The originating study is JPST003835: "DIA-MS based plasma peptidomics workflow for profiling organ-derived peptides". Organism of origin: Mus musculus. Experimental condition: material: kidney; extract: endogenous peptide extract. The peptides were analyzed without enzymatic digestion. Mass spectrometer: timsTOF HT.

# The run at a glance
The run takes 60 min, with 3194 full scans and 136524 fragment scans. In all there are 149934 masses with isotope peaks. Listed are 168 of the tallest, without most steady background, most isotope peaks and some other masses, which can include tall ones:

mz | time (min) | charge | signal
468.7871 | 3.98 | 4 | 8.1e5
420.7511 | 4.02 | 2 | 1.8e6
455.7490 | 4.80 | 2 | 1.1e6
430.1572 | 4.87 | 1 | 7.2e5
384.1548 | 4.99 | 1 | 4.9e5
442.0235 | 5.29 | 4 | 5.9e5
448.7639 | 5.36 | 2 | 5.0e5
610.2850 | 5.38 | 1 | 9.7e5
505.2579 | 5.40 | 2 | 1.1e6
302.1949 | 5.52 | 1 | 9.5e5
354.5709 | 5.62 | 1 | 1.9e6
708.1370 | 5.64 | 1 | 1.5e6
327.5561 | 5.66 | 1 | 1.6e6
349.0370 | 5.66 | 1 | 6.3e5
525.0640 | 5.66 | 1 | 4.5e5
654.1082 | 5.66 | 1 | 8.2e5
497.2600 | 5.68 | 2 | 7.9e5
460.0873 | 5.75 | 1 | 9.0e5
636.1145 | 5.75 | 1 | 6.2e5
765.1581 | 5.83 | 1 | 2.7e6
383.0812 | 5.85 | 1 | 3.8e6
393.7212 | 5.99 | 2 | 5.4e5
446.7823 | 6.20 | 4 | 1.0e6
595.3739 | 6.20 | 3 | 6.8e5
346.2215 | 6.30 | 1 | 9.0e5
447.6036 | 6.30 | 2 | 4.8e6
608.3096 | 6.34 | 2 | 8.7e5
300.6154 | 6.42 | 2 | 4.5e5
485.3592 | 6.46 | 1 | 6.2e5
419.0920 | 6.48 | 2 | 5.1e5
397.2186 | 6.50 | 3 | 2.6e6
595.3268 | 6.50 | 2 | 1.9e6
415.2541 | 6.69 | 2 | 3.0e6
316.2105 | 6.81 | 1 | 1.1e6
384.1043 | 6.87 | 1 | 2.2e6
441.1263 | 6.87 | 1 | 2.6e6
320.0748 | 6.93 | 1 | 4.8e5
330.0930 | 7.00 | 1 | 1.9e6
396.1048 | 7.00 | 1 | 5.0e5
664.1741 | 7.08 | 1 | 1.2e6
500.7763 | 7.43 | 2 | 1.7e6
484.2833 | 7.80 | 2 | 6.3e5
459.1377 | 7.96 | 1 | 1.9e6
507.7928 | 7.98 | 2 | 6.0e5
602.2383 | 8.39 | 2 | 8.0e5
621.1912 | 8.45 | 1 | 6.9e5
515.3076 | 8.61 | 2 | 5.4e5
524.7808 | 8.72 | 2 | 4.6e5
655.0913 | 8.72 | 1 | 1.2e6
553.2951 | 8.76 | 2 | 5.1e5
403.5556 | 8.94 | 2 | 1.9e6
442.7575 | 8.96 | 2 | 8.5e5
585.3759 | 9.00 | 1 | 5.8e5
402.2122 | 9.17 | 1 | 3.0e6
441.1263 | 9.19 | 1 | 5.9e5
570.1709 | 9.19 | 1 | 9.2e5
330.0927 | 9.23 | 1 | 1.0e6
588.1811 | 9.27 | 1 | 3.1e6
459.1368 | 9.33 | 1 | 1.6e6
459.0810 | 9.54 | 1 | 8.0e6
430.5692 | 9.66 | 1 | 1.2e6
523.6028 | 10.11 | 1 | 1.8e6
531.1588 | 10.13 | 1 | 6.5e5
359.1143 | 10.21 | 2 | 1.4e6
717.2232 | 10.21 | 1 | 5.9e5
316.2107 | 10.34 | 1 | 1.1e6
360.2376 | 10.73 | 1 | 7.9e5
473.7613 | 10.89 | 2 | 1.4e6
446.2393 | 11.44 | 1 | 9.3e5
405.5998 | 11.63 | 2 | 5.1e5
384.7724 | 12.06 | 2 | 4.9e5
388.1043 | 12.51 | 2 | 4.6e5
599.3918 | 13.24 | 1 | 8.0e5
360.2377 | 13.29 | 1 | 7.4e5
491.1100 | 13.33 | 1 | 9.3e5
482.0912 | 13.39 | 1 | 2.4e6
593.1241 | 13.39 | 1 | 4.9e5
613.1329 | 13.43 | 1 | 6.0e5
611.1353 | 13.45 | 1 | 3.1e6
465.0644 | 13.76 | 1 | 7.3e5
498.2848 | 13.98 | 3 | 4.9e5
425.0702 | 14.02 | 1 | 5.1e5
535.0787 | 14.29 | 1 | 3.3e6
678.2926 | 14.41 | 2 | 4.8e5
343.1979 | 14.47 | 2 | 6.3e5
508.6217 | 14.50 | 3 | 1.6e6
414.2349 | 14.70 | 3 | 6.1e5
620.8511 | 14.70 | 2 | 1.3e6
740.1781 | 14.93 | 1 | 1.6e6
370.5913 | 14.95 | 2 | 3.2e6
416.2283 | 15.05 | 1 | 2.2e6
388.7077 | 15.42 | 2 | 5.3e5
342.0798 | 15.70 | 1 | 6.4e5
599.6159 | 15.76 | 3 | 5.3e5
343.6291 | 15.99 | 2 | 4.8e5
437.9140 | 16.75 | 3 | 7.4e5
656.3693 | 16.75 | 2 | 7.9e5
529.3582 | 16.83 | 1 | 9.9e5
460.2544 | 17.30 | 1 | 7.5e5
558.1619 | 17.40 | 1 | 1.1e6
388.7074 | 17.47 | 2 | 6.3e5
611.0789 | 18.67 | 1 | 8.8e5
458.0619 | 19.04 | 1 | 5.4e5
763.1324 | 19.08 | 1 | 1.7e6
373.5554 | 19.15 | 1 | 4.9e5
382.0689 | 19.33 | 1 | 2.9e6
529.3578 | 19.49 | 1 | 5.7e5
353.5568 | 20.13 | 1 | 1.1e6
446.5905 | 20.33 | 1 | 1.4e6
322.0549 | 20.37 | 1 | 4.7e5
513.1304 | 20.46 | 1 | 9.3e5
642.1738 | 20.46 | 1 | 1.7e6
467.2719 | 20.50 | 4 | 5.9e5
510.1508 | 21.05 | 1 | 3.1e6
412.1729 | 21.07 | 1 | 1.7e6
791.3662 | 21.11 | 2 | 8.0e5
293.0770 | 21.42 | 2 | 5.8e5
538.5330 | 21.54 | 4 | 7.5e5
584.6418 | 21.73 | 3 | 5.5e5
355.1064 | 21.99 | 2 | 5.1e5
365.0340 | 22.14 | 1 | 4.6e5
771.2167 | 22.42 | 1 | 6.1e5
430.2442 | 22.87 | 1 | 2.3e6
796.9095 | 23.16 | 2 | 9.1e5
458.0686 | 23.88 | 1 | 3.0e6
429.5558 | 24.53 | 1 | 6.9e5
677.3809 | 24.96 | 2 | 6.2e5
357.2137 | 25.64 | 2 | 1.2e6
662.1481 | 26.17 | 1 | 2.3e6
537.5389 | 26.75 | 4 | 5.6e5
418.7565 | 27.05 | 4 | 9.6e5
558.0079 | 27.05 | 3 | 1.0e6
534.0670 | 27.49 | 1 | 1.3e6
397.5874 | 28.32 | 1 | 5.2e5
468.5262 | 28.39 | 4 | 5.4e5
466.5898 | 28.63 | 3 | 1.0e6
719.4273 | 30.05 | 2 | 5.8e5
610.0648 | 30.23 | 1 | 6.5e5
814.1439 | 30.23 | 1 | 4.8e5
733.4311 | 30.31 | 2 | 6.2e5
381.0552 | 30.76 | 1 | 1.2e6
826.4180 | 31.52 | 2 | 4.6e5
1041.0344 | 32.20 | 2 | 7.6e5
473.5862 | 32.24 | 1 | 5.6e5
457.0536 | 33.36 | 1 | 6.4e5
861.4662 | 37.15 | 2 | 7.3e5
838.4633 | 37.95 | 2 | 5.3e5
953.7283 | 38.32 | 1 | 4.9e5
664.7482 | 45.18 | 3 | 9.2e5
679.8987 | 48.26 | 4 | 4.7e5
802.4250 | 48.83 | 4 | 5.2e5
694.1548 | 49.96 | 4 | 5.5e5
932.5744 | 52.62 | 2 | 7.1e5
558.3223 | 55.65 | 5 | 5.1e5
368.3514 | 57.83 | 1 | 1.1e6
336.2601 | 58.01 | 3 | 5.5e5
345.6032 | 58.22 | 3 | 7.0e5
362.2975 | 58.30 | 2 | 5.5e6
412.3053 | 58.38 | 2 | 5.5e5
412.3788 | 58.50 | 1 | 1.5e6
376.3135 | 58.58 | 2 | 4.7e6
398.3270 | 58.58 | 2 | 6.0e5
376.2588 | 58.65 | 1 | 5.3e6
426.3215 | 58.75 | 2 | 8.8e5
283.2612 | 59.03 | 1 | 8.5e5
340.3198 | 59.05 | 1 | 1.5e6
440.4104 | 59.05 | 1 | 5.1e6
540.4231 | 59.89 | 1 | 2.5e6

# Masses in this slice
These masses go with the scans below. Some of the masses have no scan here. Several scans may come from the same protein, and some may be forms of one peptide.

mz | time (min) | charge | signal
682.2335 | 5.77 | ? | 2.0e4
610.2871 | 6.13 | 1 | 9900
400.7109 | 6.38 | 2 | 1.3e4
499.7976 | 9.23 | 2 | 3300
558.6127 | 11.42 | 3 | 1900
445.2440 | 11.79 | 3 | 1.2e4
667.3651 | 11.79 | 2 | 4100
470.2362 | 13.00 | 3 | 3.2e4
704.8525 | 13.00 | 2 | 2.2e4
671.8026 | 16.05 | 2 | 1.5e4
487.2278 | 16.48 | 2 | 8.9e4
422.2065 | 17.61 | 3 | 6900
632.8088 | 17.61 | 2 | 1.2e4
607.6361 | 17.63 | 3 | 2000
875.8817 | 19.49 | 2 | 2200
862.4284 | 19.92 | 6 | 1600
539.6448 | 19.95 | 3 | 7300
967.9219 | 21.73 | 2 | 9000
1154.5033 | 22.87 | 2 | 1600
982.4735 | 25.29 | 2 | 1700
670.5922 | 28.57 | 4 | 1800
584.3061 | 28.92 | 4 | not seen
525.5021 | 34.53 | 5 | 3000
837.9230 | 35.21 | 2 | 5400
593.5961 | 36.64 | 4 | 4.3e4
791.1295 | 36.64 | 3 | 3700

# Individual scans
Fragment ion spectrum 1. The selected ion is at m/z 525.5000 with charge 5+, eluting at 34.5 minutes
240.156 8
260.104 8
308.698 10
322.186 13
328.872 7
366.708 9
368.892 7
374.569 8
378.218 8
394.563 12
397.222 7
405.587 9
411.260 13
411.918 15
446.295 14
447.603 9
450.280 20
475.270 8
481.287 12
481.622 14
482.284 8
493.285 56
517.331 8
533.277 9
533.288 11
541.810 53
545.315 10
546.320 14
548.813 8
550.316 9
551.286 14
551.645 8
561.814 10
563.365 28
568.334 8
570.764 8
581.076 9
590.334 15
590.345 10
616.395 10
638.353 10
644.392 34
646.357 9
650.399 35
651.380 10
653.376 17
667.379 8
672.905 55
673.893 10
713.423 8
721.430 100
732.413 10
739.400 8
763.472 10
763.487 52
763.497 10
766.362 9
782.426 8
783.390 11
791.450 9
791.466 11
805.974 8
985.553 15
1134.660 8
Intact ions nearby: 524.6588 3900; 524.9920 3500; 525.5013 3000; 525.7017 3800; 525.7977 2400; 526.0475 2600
Hits: {"SALMQKFTFKPPINEKLSLKFR": "90%"}
From: Cytochrome P450 2J5 (Cyp2j5, O54749)
Labelled peaks:
  322.186 y2
  446.295 y7²⁺
  450.280 y3
  481.287 y12³⁺
  481.622 y12³⁺ iso1
  551.286 int PPINE
  563.365 y4
  650.399 y5
  672.905 y11²⁺
  721.430 y12²⁺
  763.487 y6
  1134.660 y9
Likely also present: AGRIFVFEPPPGVKANMLR, charge 4, m/z 525.54; its peaks: y4 533.288, b5 545.315, b6 644.392, y6 732.413, b7 791.450

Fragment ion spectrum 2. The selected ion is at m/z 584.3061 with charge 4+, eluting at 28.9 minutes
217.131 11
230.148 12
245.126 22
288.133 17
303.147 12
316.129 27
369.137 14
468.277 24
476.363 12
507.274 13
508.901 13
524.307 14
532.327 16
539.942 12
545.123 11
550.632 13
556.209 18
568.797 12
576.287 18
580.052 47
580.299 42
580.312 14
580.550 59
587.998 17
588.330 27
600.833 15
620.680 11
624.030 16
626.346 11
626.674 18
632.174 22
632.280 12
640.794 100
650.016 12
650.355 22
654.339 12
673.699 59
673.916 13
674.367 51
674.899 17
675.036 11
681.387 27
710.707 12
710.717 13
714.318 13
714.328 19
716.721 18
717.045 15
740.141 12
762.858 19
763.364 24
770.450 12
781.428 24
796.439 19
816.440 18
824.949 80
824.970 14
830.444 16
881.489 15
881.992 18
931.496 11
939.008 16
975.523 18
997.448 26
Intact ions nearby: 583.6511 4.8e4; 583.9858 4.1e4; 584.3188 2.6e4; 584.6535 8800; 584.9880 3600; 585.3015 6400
Hits: {"WEAADLGNEERKQKFLRLM": "99%"}
From: Small acidic protein (Smap, Q9R0P4)
Labelled peaks:
  288.133 a2
  316.129 b2
  468.277 y7²⁺
  532.327 y4
  580.052 parent-NH3⁴⁺
  580.299 parent-NH3⁴⁺ iso1
  580.550 parent-NH3⁴⁺ iso2
  587.998 y14³⁺
  588.330 y14³⁺ iso1
  626.346 y15³⁺
  650.016 y16³⁺
  650.355 y16³⁺ iso1
  673.699 y17³⁺
  674.899 y10²⁺
  716.721 y18³⁺
  796.439 y12²⁺
  816.440 y13-NH3²⁺
  824.949 y13²⁺
  881.489 y14²⁺
  881.992 y14²⁺ iso1
  939.008 y15²⁺

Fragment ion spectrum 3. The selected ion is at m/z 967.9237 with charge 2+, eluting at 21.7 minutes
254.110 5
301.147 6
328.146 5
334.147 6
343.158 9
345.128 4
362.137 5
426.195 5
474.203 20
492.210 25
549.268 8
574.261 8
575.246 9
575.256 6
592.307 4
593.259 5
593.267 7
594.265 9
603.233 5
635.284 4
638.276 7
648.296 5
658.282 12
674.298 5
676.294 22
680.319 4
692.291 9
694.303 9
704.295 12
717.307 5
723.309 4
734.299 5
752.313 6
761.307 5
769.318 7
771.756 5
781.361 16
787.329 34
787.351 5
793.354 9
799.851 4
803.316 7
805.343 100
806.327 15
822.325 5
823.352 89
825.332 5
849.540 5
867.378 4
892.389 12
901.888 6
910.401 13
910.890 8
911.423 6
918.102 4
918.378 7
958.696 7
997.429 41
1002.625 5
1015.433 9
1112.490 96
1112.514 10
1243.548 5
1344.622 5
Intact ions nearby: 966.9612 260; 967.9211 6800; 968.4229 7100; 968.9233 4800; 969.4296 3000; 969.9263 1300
Hits: {"ATSTMTTEPPPEQMTESP": "90%"}
From: Tumor protein D52 (Tpd52, Q62393)
Labelled peaks:
  343.158 b4-H2O
  362.137 int MTE
  474.203 b5-H2O
  492.210 b5
  549.268 int PPPEQ
  575.246 b6-H2O
  593.259 b6
  676.294 b7-H2O
  692.291 y6
  694.303 b7
  803.316 y7-H2O
  805.343 b8-H2O
  823.352 b8
  918.378 y8
  997.429 y9-H2O
  1015.433 y9
  1112.490 y10
  1243.548 b12

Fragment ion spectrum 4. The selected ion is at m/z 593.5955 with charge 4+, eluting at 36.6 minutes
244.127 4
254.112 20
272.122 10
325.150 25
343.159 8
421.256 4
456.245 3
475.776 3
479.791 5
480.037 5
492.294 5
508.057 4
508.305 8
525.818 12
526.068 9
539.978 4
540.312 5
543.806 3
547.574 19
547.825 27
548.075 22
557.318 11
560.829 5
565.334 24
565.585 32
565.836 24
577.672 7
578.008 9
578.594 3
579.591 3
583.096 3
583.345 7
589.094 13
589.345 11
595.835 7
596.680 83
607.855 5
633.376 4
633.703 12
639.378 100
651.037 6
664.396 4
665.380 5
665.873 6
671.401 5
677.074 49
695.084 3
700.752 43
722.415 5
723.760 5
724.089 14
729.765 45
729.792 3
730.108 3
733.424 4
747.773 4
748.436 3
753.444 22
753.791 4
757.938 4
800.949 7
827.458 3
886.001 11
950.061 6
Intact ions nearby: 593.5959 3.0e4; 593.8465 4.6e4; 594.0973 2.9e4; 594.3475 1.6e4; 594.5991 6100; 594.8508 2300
Hits: {"(ac)-AASAIKGLSALRSSTGRPIAFVR": "99%"}
From: SRA stem-loop-interacting RNA-binding protein, mitochondrial (Slirp, Q9D8T7)
Labelled peaks:
  244.127 a3
  254.112 b3-H2O
  272.122 b3
  325.150 b4-H2O
  343.159 b4
  421.256 y3
  456.245 b5
  492.294 y4
  525.818 y20⁴⁺
  526.068 y20⁴⁺ iso1
  539.978 y15³⁺
  540.312 y15³⁺ iso1
  543.806 y10-NH3²⁺
  547.574 y21⁴⁺
  547.825 y21⁴⁺ iso1
  548.075 y21⁴⁺ iso2
  557.318 b17³⁺
  565.334 y22⁴⁺
  565.585 y22⁴⁺ iso1
  565.836 y22⁴⁺ iso2
  577.672 y16³⁺
  578.008 y16³⁺ iso1
  589.094 parent-H2O⁴⁺
  589.345 parent-NH3⁴⁺
  595.835 y11²⁺
  596.680 y17³⁺
  639.378 y18³⁺
  651.037 b20³⁺
  665.380 y12-NH3²⁺
  677.074 y19³⁺
  700.752 y20³⁺
  729.765 y21³⁺
  753.444 y22³⁺
  800.949 y15-NH3²⁺
  886.001 y17-NH3²⁺

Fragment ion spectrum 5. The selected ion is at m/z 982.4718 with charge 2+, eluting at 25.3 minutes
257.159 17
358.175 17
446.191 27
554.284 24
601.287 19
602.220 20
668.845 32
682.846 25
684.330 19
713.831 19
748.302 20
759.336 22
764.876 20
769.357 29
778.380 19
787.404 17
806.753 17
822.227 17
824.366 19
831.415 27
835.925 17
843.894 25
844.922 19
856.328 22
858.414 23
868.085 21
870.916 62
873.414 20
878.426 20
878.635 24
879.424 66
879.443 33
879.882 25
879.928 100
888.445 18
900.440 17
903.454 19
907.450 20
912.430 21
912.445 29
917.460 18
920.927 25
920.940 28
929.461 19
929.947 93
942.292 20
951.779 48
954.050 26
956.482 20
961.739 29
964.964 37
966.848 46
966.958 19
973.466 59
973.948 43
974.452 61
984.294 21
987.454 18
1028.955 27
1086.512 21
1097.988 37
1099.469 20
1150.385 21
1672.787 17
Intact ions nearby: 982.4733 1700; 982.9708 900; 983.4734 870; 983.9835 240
Hits: {"GAKPAGGDFGEVLNSTANATS": "90%"}
From: Tumor protein D52 (Tpd52, Q62393)
Labelled peaks:
  257.159 b3
  446.191 y5-NH3
  748.302 y8-NH3
  778.380 b17-NH3²⁺
  843.894 b18²⁺
  858.414 b10
  870.916 b19-NH3²⁺
  878.426 y9
  879.424 b19²⁺
  879.928 b19²⁺ iso1
  920.940 b20-H2O²⁺
  929.947 b20²⁺
  973.466 parent-H2O²⁺
  973.948 parent-NH3²⁺
  974.452 parent-NH3²⁺ iso1
  987.454 b11
  1086.512 b12

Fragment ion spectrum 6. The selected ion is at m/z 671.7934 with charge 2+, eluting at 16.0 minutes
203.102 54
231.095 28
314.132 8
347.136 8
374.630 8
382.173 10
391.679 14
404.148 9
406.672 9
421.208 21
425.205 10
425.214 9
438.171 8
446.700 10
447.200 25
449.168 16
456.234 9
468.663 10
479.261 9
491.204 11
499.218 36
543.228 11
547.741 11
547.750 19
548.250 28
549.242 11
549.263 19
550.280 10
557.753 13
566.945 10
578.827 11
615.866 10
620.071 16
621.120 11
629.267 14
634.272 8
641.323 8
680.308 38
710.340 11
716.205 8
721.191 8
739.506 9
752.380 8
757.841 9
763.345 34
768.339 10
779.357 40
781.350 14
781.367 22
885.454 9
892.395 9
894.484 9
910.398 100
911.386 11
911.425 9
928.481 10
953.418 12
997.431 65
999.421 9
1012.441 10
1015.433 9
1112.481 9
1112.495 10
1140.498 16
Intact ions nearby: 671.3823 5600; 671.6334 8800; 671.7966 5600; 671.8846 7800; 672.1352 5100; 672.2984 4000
Against scan 3, the neutral mass is about 592.26 Da lighter. Recurring here: scan 3's y9 and y10. Moved by the same mass: scan 3's b8 to 231.095 (b2 here).
Hits: {"TEPPPEQMTESP": "99%"}
From: Tumor protein D52 (Tpd52, Q62393)
Labelled peaks:
  203.102 y2
  231.095 b2
  314.132 y3-H2O
  421.208 int EPPP
  425.205 b4
  449.168 int MTES
  549.263 int PPPEQ
  680.308 int PPPEQM
  779.357 b7
  892.395 b8-H2O
  910.398 b8
  997.431 y9-H2O
  1015.433 y9
  1112.495 y10
  1140.498 b10

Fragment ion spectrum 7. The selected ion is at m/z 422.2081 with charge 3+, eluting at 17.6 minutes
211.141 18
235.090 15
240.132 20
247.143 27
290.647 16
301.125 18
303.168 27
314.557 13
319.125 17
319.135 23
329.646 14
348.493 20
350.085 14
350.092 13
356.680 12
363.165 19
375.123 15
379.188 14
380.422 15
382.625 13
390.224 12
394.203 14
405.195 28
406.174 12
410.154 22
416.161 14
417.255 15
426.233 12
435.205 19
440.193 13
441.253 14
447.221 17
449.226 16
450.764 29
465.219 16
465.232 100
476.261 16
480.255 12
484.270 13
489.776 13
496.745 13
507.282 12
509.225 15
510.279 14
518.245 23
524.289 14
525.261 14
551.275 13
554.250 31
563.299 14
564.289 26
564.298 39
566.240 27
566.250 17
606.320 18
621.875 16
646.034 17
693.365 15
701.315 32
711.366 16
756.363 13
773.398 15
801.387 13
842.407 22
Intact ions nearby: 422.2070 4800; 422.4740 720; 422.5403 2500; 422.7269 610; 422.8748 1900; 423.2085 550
Hits: {"YKMMFVKSSGS": "99%"}
From: Small acidic protein (Smap, Q9R0P4)
Labelled peaks:
  303.168 int KSS
  319.125 y4-H2O
  405.195 b3-H2O
  410.154 int MMF
  447.221 y5-H2O
  465.232 y5
  509.225 int MMFV
  551.275 y10²⁺
  554.250 b4
  564.298 y6
  701.315 b5
  711.366 y7
  842.407 y8

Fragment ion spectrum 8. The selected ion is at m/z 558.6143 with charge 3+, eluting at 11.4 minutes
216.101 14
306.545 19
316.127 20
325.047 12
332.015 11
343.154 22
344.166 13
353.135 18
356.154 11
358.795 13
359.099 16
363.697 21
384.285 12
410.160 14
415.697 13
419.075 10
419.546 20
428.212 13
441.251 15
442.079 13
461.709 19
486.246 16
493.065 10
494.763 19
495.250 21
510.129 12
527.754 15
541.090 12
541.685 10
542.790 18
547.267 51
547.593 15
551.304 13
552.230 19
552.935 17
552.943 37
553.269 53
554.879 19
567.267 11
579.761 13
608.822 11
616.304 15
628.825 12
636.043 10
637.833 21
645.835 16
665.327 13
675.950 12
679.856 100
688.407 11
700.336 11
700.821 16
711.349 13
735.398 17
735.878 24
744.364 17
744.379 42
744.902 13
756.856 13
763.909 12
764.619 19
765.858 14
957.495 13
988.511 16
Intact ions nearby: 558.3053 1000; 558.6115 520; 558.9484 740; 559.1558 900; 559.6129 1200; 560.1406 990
Compared with scan 2, the neutral mass is about 660.37 Da lighter. Recurring here: that scan's b2. Moved by the same mass, divided by the ion's charge: that scan's y13²⁺ to 494.763 (y8²⁺ here), y14²⁺ to 551.304 (y9²⁺ here), y15²⁺ to 608.822 (y10²⁺ here).
Hits: {"WEAADLGNEERKQK": "99%"}
From: Small acidic protein (Smap, Q9R0P4)
Labelled peaks:
  316.127 b2
  486.246 y8-NH3²⁺
  494.763 y8²⁺
  542.790 y9-NH3²⁺
  551.304 y9²⁺
  552.935 parent-NH3³⁺
  608.822 y10²⁺
  679.856 y12²⁺
  688.407 y5
  700.336 b12²⁺
  744.379 y13²⁺
  988.511 y8

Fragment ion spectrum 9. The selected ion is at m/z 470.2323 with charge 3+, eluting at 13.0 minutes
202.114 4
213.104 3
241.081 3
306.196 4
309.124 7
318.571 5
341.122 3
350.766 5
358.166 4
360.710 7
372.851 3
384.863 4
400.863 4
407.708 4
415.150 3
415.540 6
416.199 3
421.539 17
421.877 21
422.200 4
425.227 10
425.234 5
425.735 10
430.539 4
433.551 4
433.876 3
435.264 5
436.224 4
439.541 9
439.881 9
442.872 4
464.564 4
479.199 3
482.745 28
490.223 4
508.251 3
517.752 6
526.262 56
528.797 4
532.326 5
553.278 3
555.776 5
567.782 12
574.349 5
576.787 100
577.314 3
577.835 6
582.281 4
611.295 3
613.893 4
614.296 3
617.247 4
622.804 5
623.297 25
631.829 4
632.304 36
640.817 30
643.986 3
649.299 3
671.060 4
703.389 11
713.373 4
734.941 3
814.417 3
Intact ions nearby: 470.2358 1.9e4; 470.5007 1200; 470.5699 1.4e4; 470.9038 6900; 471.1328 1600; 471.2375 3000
Hits: {"GAQTSDEERFLR": "99%"}
From: SRA stem-loop-interacting RNA-binding protein, mitochondrial (Slirp, Q9D8T7)
Labelled peaks:
  358.166 b4
  360.710 y5²⁺
  425.234 y6²⁺
  435.264 y3
  464.564 parent-NH3³⁺
  479.199 b9-NH3²⁺
  482.745 y7²⁺
  517.752 y8-NH3²⁺
  526.262 y8²⁺
  567.782 y9-H2O²⁺
  574.349 y4-NH3
  576.787 y9²⁺
  632.304 y10-NH3²⁺
  640.817 y10²⁺
  703.389 y5-NH3

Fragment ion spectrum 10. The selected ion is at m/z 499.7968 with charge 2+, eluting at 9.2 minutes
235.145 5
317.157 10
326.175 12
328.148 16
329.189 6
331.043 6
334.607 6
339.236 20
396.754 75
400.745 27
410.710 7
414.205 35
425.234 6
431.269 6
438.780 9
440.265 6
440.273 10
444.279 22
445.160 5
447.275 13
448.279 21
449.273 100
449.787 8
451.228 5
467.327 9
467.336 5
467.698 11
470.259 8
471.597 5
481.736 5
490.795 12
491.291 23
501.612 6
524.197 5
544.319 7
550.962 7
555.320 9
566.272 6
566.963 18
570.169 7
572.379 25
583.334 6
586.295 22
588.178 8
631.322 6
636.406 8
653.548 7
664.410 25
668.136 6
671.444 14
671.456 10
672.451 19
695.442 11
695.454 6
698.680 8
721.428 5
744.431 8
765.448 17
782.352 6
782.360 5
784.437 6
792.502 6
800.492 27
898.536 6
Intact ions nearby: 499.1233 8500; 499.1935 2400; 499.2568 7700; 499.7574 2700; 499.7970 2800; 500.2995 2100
Hits: {"TPEVKPLKS": "99%"}
From: Arf-GAP domain and FG repeat-containing protein 1 (Agfg1, Q8K2K6)
Labelled peaks:
  328.148 b3
  339.236 int KPL
  400.745 y7²⁺
  440.265 y8-H2O²⁺
  444.279 y4
  447.275 b8²⁺
  449.273 y8²⁺
  467.336 int KPLK
  490.795 parent-H2O²⁺
  491.291 parent-NH3²⁺
  555.320 b5
  572.379 y5
  671.444 y6
  765.448 b7
  800.492 y7

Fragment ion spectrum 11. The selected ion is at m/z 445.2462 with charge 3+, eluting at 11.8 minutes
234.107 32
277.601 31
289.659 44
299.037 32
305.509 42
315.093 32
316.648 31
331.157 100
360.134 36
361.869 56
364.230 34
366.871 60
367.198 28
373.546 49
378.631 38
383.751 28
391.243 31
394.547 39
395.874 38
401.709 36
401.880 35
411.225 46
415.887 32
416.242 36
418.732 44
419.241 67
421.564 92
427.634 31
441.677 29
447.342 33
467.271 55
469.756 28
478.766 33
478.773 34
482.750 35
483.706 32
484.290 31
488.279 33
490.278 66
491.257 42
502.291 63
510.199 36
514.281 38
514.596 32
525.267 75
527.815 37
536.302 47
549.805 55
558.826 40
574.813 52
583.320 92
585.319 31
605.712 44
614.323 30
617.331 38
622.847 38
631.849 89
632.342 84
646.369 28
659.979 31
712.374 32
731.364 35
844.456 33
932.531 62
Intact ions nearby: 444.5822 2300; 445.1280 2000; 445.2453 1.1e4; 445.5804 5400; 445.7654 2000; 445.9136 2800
Hits: {"APALHLNKGTPSQ": "99%"}
From: Arf-GAP domain and FG repeat-containing protein 1 (Agfg1, Q8K2K6)
Labelled peaks:
  234.107 y2
  331.157 y3
  419.241 int PALH
  421.564 y12³⁺
  482.750 y9-NH3²⁺
  490.278 b5
  491.257 y9²⁺
  502.291 b10²⁺
  574.813 y11-NH3²⁺
  583.320 y11²⁺
  585.319 b12-H2O²⁺
  617.331 y6
  622.847 y12-H2O²⁺
  631.849 y12²⁺
  646.369 int PALHLN
  731.364 y7
  844.456 y8

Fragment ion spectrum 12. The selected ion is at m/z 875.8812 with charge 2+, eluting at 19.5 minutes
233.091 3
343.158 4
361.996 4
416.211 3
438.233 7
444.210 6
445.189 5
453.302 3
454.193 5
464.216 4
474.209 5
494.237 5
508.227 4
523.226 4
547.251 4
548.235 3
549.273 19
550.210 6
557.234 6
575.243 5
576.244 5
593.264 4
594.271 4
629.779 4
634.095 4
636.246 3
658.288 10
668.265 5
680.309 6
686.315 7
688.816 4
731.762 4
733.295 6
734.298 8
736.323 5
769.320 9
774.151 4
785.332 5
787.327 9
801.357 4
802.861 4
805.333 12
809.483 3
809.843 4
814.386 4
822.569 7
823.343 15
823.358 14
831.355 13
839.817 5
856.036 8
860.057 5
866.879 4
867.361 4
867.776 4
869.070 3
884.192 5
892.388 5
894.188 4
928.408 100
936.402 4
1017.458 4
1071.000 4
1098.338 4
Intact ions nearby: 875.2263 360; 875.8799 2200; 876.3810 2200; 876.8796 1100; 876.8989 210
Compared with scan 3, this peptide measures about 184.09 Da lighter. Recurring here: scan 3's b6 and b8. Shifted by that mass: that scan's y8 to 734.298 (y6 here), y9 to 831.355 (y7 here), y10 to 928.408 (y8 here).
Hits: {"ATSTMTTEPPPEQMTE": "90%"}
From: Tumor protein D52 (Tpd52, Q62393)
Labelled peaks:
  343.158 b4-H2O
  474.209 b5-H2O
  575.243 b6-H2O
  593.264 b6
  680.309 int PPPEQM
  734.298 y6
  805.333 b8-H2O
  823.343 b8
  831.355 y7
  866.879 parent-H2O²⁺
  867.361 parent-NH3²⁺
  928.408 y8
  1017.458 b10

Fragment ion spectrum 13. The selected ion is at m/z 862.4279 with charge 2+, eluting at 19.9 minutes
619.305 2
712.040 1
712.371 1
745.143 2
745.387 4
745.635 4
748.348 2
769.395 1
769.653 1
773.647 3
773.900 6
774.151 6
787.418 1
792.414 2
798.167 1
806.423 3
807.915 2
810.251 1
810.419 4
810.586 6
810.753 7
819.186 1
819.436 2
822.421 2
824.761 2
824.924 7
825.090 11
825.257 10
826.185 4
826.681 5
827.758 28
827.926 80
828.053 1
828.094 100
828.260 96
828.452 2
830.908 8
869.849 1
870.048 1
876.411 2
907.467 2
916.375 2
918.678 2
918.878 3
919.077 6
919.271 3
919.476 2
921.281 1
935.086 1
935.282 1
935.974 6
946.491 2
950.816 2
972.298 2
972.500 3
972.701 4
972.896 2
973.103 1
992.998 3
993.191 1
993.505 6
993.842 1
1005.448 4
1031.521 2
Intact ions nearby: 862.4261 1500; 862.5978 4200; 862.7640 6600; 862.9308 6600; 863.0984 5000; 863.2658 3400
Hits: not identified

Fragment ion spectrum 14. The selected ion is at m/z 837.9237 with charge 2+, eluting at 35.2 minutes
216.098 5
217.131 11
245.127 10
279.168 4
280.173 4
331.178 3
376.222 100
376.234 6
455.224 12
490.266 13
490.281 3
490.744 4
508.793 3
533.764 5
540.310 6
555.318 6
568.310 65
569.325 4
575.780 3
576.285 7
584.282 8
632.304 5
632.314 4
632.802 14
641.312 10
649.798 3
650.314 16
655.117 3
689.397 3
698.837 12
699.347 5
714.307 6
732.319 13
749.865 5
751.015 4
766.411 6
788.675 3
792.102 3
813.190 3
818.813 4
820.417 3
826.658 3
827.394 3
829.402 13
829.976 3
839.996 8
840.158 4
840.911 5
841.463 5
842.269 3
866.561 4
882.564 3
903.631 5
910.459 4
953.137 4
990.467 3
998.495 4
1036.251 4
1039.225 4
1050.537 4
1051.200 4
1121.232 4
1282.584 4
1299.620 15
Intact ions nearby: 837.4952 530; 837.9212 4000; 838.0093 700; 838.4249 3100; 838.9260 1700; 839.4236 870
Hits: {"APTGQLPTGSSSTNPFL": "90%"}
From: Arf-GAP domain and FG repeat-containing protein 1 (Agfg1, Q8K2K6)
Labelled peaks:
  216.098 int TN
  245.127 int PF
  279.168 y2
  376.222 y3
  455.224 b5
  490.266 y4
  540.310 a6
  568.310 b6
  766.411 b8
  829.402 parent-NH3²⁺
  910.459 b10
  1282.584 b14-NH3
  1299.620 b14

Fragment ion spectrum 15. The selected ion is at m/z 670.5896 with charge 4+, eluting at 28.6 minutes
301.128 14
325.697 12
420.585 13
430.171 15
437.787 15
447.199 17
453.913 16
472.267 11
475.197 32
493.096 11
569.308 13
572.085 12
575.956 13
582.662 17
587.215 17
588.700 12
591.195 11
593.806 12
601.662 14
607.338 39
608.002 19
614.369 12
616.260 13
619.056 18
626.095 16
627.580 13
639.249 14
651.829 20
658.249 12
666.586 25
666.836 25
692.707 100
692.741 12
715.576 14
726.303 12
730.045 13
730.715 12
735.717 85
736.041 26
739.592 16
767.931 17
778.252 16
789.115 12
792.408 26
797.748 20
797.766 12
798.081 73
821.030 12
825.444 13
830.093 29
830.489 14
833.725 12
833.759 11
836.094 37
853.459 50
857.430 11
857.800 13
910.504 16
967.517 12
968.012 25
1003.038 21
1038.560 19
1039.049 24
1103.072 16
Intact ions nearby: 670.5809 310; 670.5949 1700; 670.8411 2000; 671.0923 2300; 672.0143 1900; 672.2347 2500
Hits: {"SSNWEAADLGNEERKQKFLRLMG": "90%"}
From: Small acidic protein (Smap, Q9R0P4)
Labelled peaks:
  430.171 int NWE
  447.199 a4
  475.197 b4
  569.308 y14³⁺
  587.215 b5-NH3
  658.249 b6-NH3
  692.707 y18³⁺
  735.717 y19³⁺
  767.931 y12²⁺
  797.748 y20³⁺
  853.459 y14²⁺
  967.517 y16²⁺
  968.012 y16²⁺ iso1
  1003.038 y17²⁺
  1038.560 y18²⁺
  1103.072 y19²⁺

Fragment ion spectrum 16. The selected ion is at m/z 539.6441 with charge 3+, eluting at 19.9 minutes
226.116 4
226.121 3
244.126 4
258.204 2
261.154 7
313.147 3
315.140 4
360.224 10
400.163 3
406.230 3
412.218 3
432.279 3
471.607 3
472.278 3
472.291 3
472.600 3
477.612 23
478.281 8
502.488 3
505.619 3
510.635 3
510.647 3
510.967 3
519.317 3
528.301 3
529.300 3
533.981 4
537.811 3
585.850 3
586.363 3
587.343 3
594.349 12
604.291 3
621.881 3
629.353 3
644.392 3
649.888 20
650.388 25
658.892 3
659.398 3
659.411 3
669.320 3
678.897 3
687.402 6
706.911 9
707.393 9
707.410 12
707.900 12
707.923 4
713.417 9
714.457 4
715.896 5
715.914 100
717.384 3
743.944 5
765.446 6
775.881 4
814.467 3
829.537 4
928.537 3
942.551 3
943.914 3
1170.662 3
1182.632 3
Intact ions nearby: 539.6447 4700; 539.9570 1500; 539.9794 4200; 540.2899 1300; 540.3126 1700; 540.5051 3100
Hits: {"SVGSVITKKLEDVKN": "99%"}
From: Tumor protein D52 (Tpd52, Q62393)
Labelled peaks:
  226.116 b3-H2O
  244.126 b3
  261.154 y2
  313.147 b4-H2O
  360.224 y3
  412.218 b5-H2O
  477.612 y13³⁺
  478.281 y8-H2O²⁺
  510.635 y14³⁺
  510.967 y14³⁺ iso1
  529.300 y9-NH3²⁺
  537.811 y9²⁺
  594.349 y10²⁺
  604.291 y5
  629.353 b12²⁺
  678.897 b13²⁺
  687.402 y12²⁺
  706.911 y13-H2O²⁺
  707.393 y13-NH3²⁺
  707.410 y13-H2O²⁺ iso1
  707.900 y13-NH3²⁺ iso1
  715.914 y13²⁺
  717.384 y6
  765.446 y14²⁺
  1170.662 y10-NH3

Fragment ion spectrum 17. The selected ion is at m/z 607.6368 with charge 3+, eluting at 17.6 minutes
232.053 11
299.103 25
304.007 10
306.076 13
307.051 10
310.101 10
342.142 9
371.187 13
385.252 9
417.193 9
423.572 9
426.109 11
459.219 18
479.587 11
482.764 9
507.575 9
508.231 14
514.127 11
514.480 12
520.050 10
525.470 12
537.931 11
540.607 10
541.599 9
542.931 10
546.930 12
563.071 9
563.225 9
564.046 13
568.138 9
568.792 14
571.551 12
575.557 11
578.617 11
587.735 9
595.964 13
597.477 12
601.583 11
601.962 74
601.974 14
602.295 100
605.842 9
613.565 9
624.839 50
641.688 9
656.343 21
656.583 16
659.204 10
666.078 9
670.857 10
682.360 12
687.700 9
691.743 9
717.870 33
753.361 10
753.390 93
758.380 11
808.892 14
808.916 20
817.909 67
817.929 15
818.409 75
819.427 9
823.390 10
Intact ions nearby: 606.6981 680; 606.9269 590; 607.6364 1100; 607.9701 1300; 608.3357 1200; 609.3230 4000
Compared with scan 8, the neutral mass is about 147.07 Da heavier. Moved by the same mass, divided by the ion's charge: that scan's y9²⁺ to 624.839 (y10²⁺ here), y12²⁺ to 753.390 (y13²⁺ here), y13²⁺ to 817.909 (y14²⁺ here).
Hits: {"WEAADLGNEERKQKF": "90%"}
From: Small acidic protein (Smap, Q9R0P4)
Labelled peaks:
  482.764 y7²⁺
  601.962 parent-NH3³⁺
  602.295 parent-NH3³⁺ iso1
  624.839 y10²⁺
  717.870 y12²⁺
  753.390 y13²⁺
  817.909 y14²⁺
  818.409 y14²⁺ iso1

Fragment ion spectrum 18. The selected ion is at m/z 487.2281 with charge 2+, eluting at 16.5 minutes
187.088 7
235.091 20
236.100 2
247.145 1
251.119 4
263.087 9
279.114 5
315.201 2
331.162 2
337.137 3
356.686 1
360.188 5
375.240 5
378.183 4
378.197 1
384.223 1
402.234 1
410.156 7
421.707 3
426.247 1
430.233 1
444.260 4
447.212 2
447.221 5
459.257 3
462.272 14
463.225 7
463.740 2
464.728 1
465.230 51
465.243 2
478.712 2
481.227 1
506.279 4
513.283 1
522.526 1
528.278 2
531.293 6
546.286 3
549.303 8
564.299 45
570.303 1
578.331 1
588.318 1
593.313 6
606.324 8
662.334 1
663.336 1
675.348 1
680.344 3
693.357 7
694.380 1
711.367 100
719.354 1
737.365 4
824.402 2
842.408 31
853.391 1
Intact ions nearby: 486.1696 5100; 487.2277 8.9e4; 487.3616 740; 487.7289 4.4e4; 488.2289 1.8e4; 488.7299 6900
Against scan 7, the neutral mass is about 291.16 Da lighter. Recurring here: scan 7's y5, y6, y7 and y8. Shifted by that mass: that scan's b4 to 263.087 (b2 here), b5 to 410.156 (b3 here).
Hits: {"MMFVKSSGS": "99%"}
From: Small acidic protein (Smap, Q9R0P4)
Labelled peaks:
  235.091 a2
  247.145 int FV
  263.087 b2
  279.114 int MF
  315.201 int VKS
  337.137 y4
  360.188 int KSSG
  375.240 int FVK
  378.183 int MFV
  402.234 int VKSS
  410.156 b3
  421.707 y8²⁺
  447.221 y5-H2O
  462.272 int FVKS
  465.230 y5
  478.712 parent-NH3²⁺
  506.279 int MFVK
  546.286 y6-H2O
  564.299 y6
  693.357 y7-H2O
  711.367 y7
  824.402 y8-H2O
  842.408 y8

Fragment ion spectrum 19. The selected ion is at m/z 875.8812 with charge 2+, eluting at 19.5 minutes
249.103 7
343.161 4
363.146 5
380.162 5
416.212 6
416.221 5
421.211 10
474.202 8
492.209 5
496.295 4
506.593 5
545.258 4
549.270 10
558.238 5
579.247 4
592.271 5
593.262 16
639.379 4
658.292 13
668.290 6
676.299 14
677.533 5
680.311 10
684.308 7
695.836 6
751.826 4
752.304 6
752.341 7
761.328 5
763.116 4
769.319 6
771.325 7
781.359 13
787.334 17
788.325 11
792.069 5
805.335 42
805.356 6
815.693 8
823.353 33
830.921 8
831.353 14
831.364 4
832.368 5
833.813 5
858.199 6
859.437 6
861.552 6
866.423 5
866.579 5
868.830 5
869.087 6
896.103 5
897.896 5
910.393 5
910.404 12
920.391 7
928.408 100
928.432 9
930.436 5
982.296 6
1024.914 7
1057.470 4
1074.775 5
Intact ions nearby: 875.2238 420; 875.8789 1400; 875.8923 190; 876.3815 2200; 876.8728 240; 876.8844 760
Same precursor as scan 12 and at about the same time. The peaks in common include scan 12's b6, b8, y7 and y8.
Hits: {"ATSTMTTEPPPEQMTE": "90%"}
From: Tumor protein D52 (Tpd52, Q62393)
Labelled peaks:
  343.161 b4-H2O
  421.211 int EPPP
  474.202 b5-H2O
  492.209 b5
  549.270 int PPPEQ
  593.262 b6
  676.299 b7-H2O
  680.311 int PPPEQM
  805.335 b8-H2O
  823.353 b8
  831.353 y7
  910.393 y8-H2O
  920.391 b9
  928.408 y8
  1057.470 y9

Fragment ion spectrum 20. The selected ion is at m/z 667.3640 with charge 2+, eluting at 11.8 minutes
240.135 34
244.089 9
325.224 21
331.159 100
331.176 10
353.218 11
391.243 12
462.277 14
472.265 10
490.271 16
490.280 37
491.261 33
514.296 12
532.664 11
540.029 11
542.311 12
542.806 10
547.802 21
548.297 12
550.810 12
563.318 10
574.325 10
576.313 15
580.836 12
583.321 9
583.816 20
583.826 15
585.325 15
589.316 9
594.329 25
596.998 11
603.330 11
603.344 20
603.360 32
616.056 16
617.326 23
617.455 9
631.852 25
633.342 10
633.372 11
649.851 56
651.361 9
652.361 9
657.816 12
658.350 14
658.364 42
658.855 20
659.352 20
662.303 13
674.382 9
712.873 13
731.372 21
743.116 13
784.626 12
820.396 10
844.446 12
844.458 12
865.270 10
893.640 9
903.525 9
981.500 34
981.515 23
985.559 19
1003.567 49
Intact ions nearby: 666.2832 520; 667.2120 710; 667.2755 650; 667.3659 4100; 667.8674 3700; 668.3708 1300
The same neutral mass as scan 11, at another charge and at about the same time. Recurring here: that scan's b5, y3, y6, y7, y8, y9²⁺, y11²⁺ and y12²⁺.
Hits: {"APALHLNKGTPSQ": "99%"}
From: Arf-GAP domain and FG repeat-containing protein 1 (Agfg1, Q8K2K6)
Labelled peaks:
  240.135 b3
  325.224 a4
  331.159 y3
  353.218 b4
  472.265 b5-H2O
  490.280 b5
  491.261 y9²⁺
  542.311 b11-NH3²⁺
  547.802 y10²⁺
  550.810 b11²⁺
  574.325 y11-H2O²⁺
  583.321 y11²⁺
  585.325 b12-H2O²⁺
  594.329 b12²⁺
  603.360 b6
  617.326 y6
  631.852 y12²⁺
  658.364 parent-H2O²⁺
  658.855 parent-NH3²⁺
  659.352 parent-NH3²⁺ iso1
  731.372 y7
  844.458 y8
  981.515 y9
  985.559 b10-H2O
  1003.567 b10

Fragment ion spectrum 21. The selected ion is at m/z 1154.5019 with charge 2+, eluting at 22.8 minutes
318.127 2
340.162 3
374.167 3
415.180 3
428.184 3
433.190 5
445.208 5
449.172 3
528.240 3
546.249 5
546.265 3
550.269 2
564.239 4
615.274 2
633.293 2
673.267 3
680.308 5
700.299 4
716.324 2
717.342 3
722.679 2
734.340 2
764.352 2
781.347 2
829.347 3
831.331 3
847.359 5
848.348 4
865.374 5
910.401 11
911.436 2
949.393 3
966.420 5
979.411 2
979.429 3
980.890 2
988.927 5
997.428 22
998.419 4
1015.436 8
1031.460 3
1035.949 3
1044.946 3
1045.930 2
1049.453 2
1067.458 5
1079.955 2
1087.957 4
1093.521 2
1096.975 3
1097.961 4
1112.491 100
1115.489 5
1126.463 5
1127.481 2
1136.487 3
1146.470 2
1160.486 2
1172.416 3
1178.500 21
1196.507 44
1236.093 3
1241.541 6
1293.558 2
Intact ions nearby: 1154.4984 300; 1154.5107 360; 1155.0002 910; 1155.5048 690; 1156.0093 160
Against scan 3, this peptide measures about 373.16 Da heavier. Shared peaks include scan 3's y9 and y10. Shifted by that mass: that scan's b5 to 865.374 (b9 here), b6 to 966.420 (b10 here), b7 to 1067.458 (b11 here), b8 to 1196.507 (b12 here).
Hits: {"STANATSTMTTEPPPEQMTESP": "99%"}
From: Tumor protein D52 (Tpd52, Q62393)
Labelled peaks:
  374.167 b4
  415.180 y4-H2O
  428.184 b5-NH3
  433.190 y4
  445.208 b5
  449.172 int MTES
  528.240 b6-H2O
  546.249 b6
  564.239 y5
  615.274 b7-H2O
  633.293 b7
  680.308 int PPPEQM
  716.324 b8-H2O
  734.340 b8
  847.359 b9-H2O
  848.348 b9-NH3
  865.374 b9
  949.393 b10-NH3
  966.420 b10
  997.428 y9-H2O
  998.419 y9-NH3
  1015.436 y9
  1049.453 b11-H2O
  1067.458 b11
  1112.491 y10
  1178.500 b12-H2O
  1196.507 b12
  1241.541 y11
  1293.558 b13

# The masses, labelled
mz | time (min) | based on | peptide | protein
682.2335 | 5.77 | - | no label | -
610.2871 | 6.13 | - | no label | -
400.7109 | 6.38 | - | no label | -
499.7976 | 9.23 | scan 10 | TPEVKPLKS | Agfg1
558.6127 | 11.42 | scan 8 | WEAADLGNEERKQK | Smap
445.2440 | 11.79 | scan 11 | APALHLNKGTPSQ | Agfg1
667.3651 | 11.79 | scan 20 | APALHLNKGTPSQ | Agfg1
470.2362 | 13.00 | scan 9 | GAQTSDEERFLR | Slirp
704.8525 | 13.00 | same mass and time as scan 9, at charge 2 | GAQTSDEERFLR | Slirp
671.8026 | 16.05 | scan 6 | TEPPPEQMTESP | Tpd52
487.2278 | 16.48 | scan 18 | MMFVKSSGS | Smap
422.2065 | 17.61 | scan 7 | YKMMFVKSSGS | Smap
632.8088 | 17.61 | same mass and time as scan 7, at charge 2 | YKMMFVKSSGS | Smap
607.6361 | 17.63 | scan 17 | WEAADLGNEERKQKF | Smap
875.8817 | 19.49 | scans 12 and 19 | ATSTMTTEPPPEQMTE | Tpd52
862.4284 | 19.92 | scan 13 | no label | -
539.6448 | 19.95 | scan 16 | SVGSVITKKLEDVKN | Tpd52
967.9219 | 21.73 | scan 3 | ATSTMTTEPPPEQMTESP | Tpd52
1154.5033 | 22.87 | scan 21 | STANATSTMTTEPPPEQMTESP | Tpd52
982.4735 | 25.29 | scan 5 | GAKPAGGDFGEVLNSTANATS | Tpd52
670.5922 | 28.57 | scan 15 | SSNWEAADLGNEERKQKFLRLMG | Smap
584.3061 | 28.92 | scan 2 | WEAADLGNEERKQKFLRLM | Smap
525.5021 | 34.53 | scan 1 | SALMQKFTFKPPINEKLSLKFR | Cyp2j5
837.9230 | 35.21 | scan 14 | APTGQLPTGSSSTNPFL | Agfg1
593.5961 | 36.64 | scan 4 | (ac)-AASAIKGLSALRSSTGRPIAFVR | Slirp
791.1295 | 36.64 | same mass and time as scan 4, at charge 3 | (ac)-AASAIKGLSALRSSTGRPIAFVR | Slirp

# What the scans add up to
- Scans 2, 7, 8, 15, 17 and 18: 6 peptides of Small acidic protein (Smap, Q9R0P4). These scans cover residues 24-46 and 171-181 of its 181 residues.
- Scans 3, 5, 6, 12, 16, 19 and 21: 6 peptides of Tumor protein D52 (Tpd52, Q62393). These scans cover residues 155-169 and 189-224 of its 224 residues.
- Scans 4 and 9: 2 peptides of SRA stem-loop-interacting RNA-binding protein, mitochondrial (Slirp, Q9D8T7). These scans cover residues 2-24 and 101-112 of its 112 residues.
- Scans 10, 11, 14 and 20: 3 peptides of Arf-GAP domain and FG repeat-containing protein 1 (Agfg1, Q8K2K6). These scans cover residues 154-162, 168-180 and 545-561 of its 561 residues.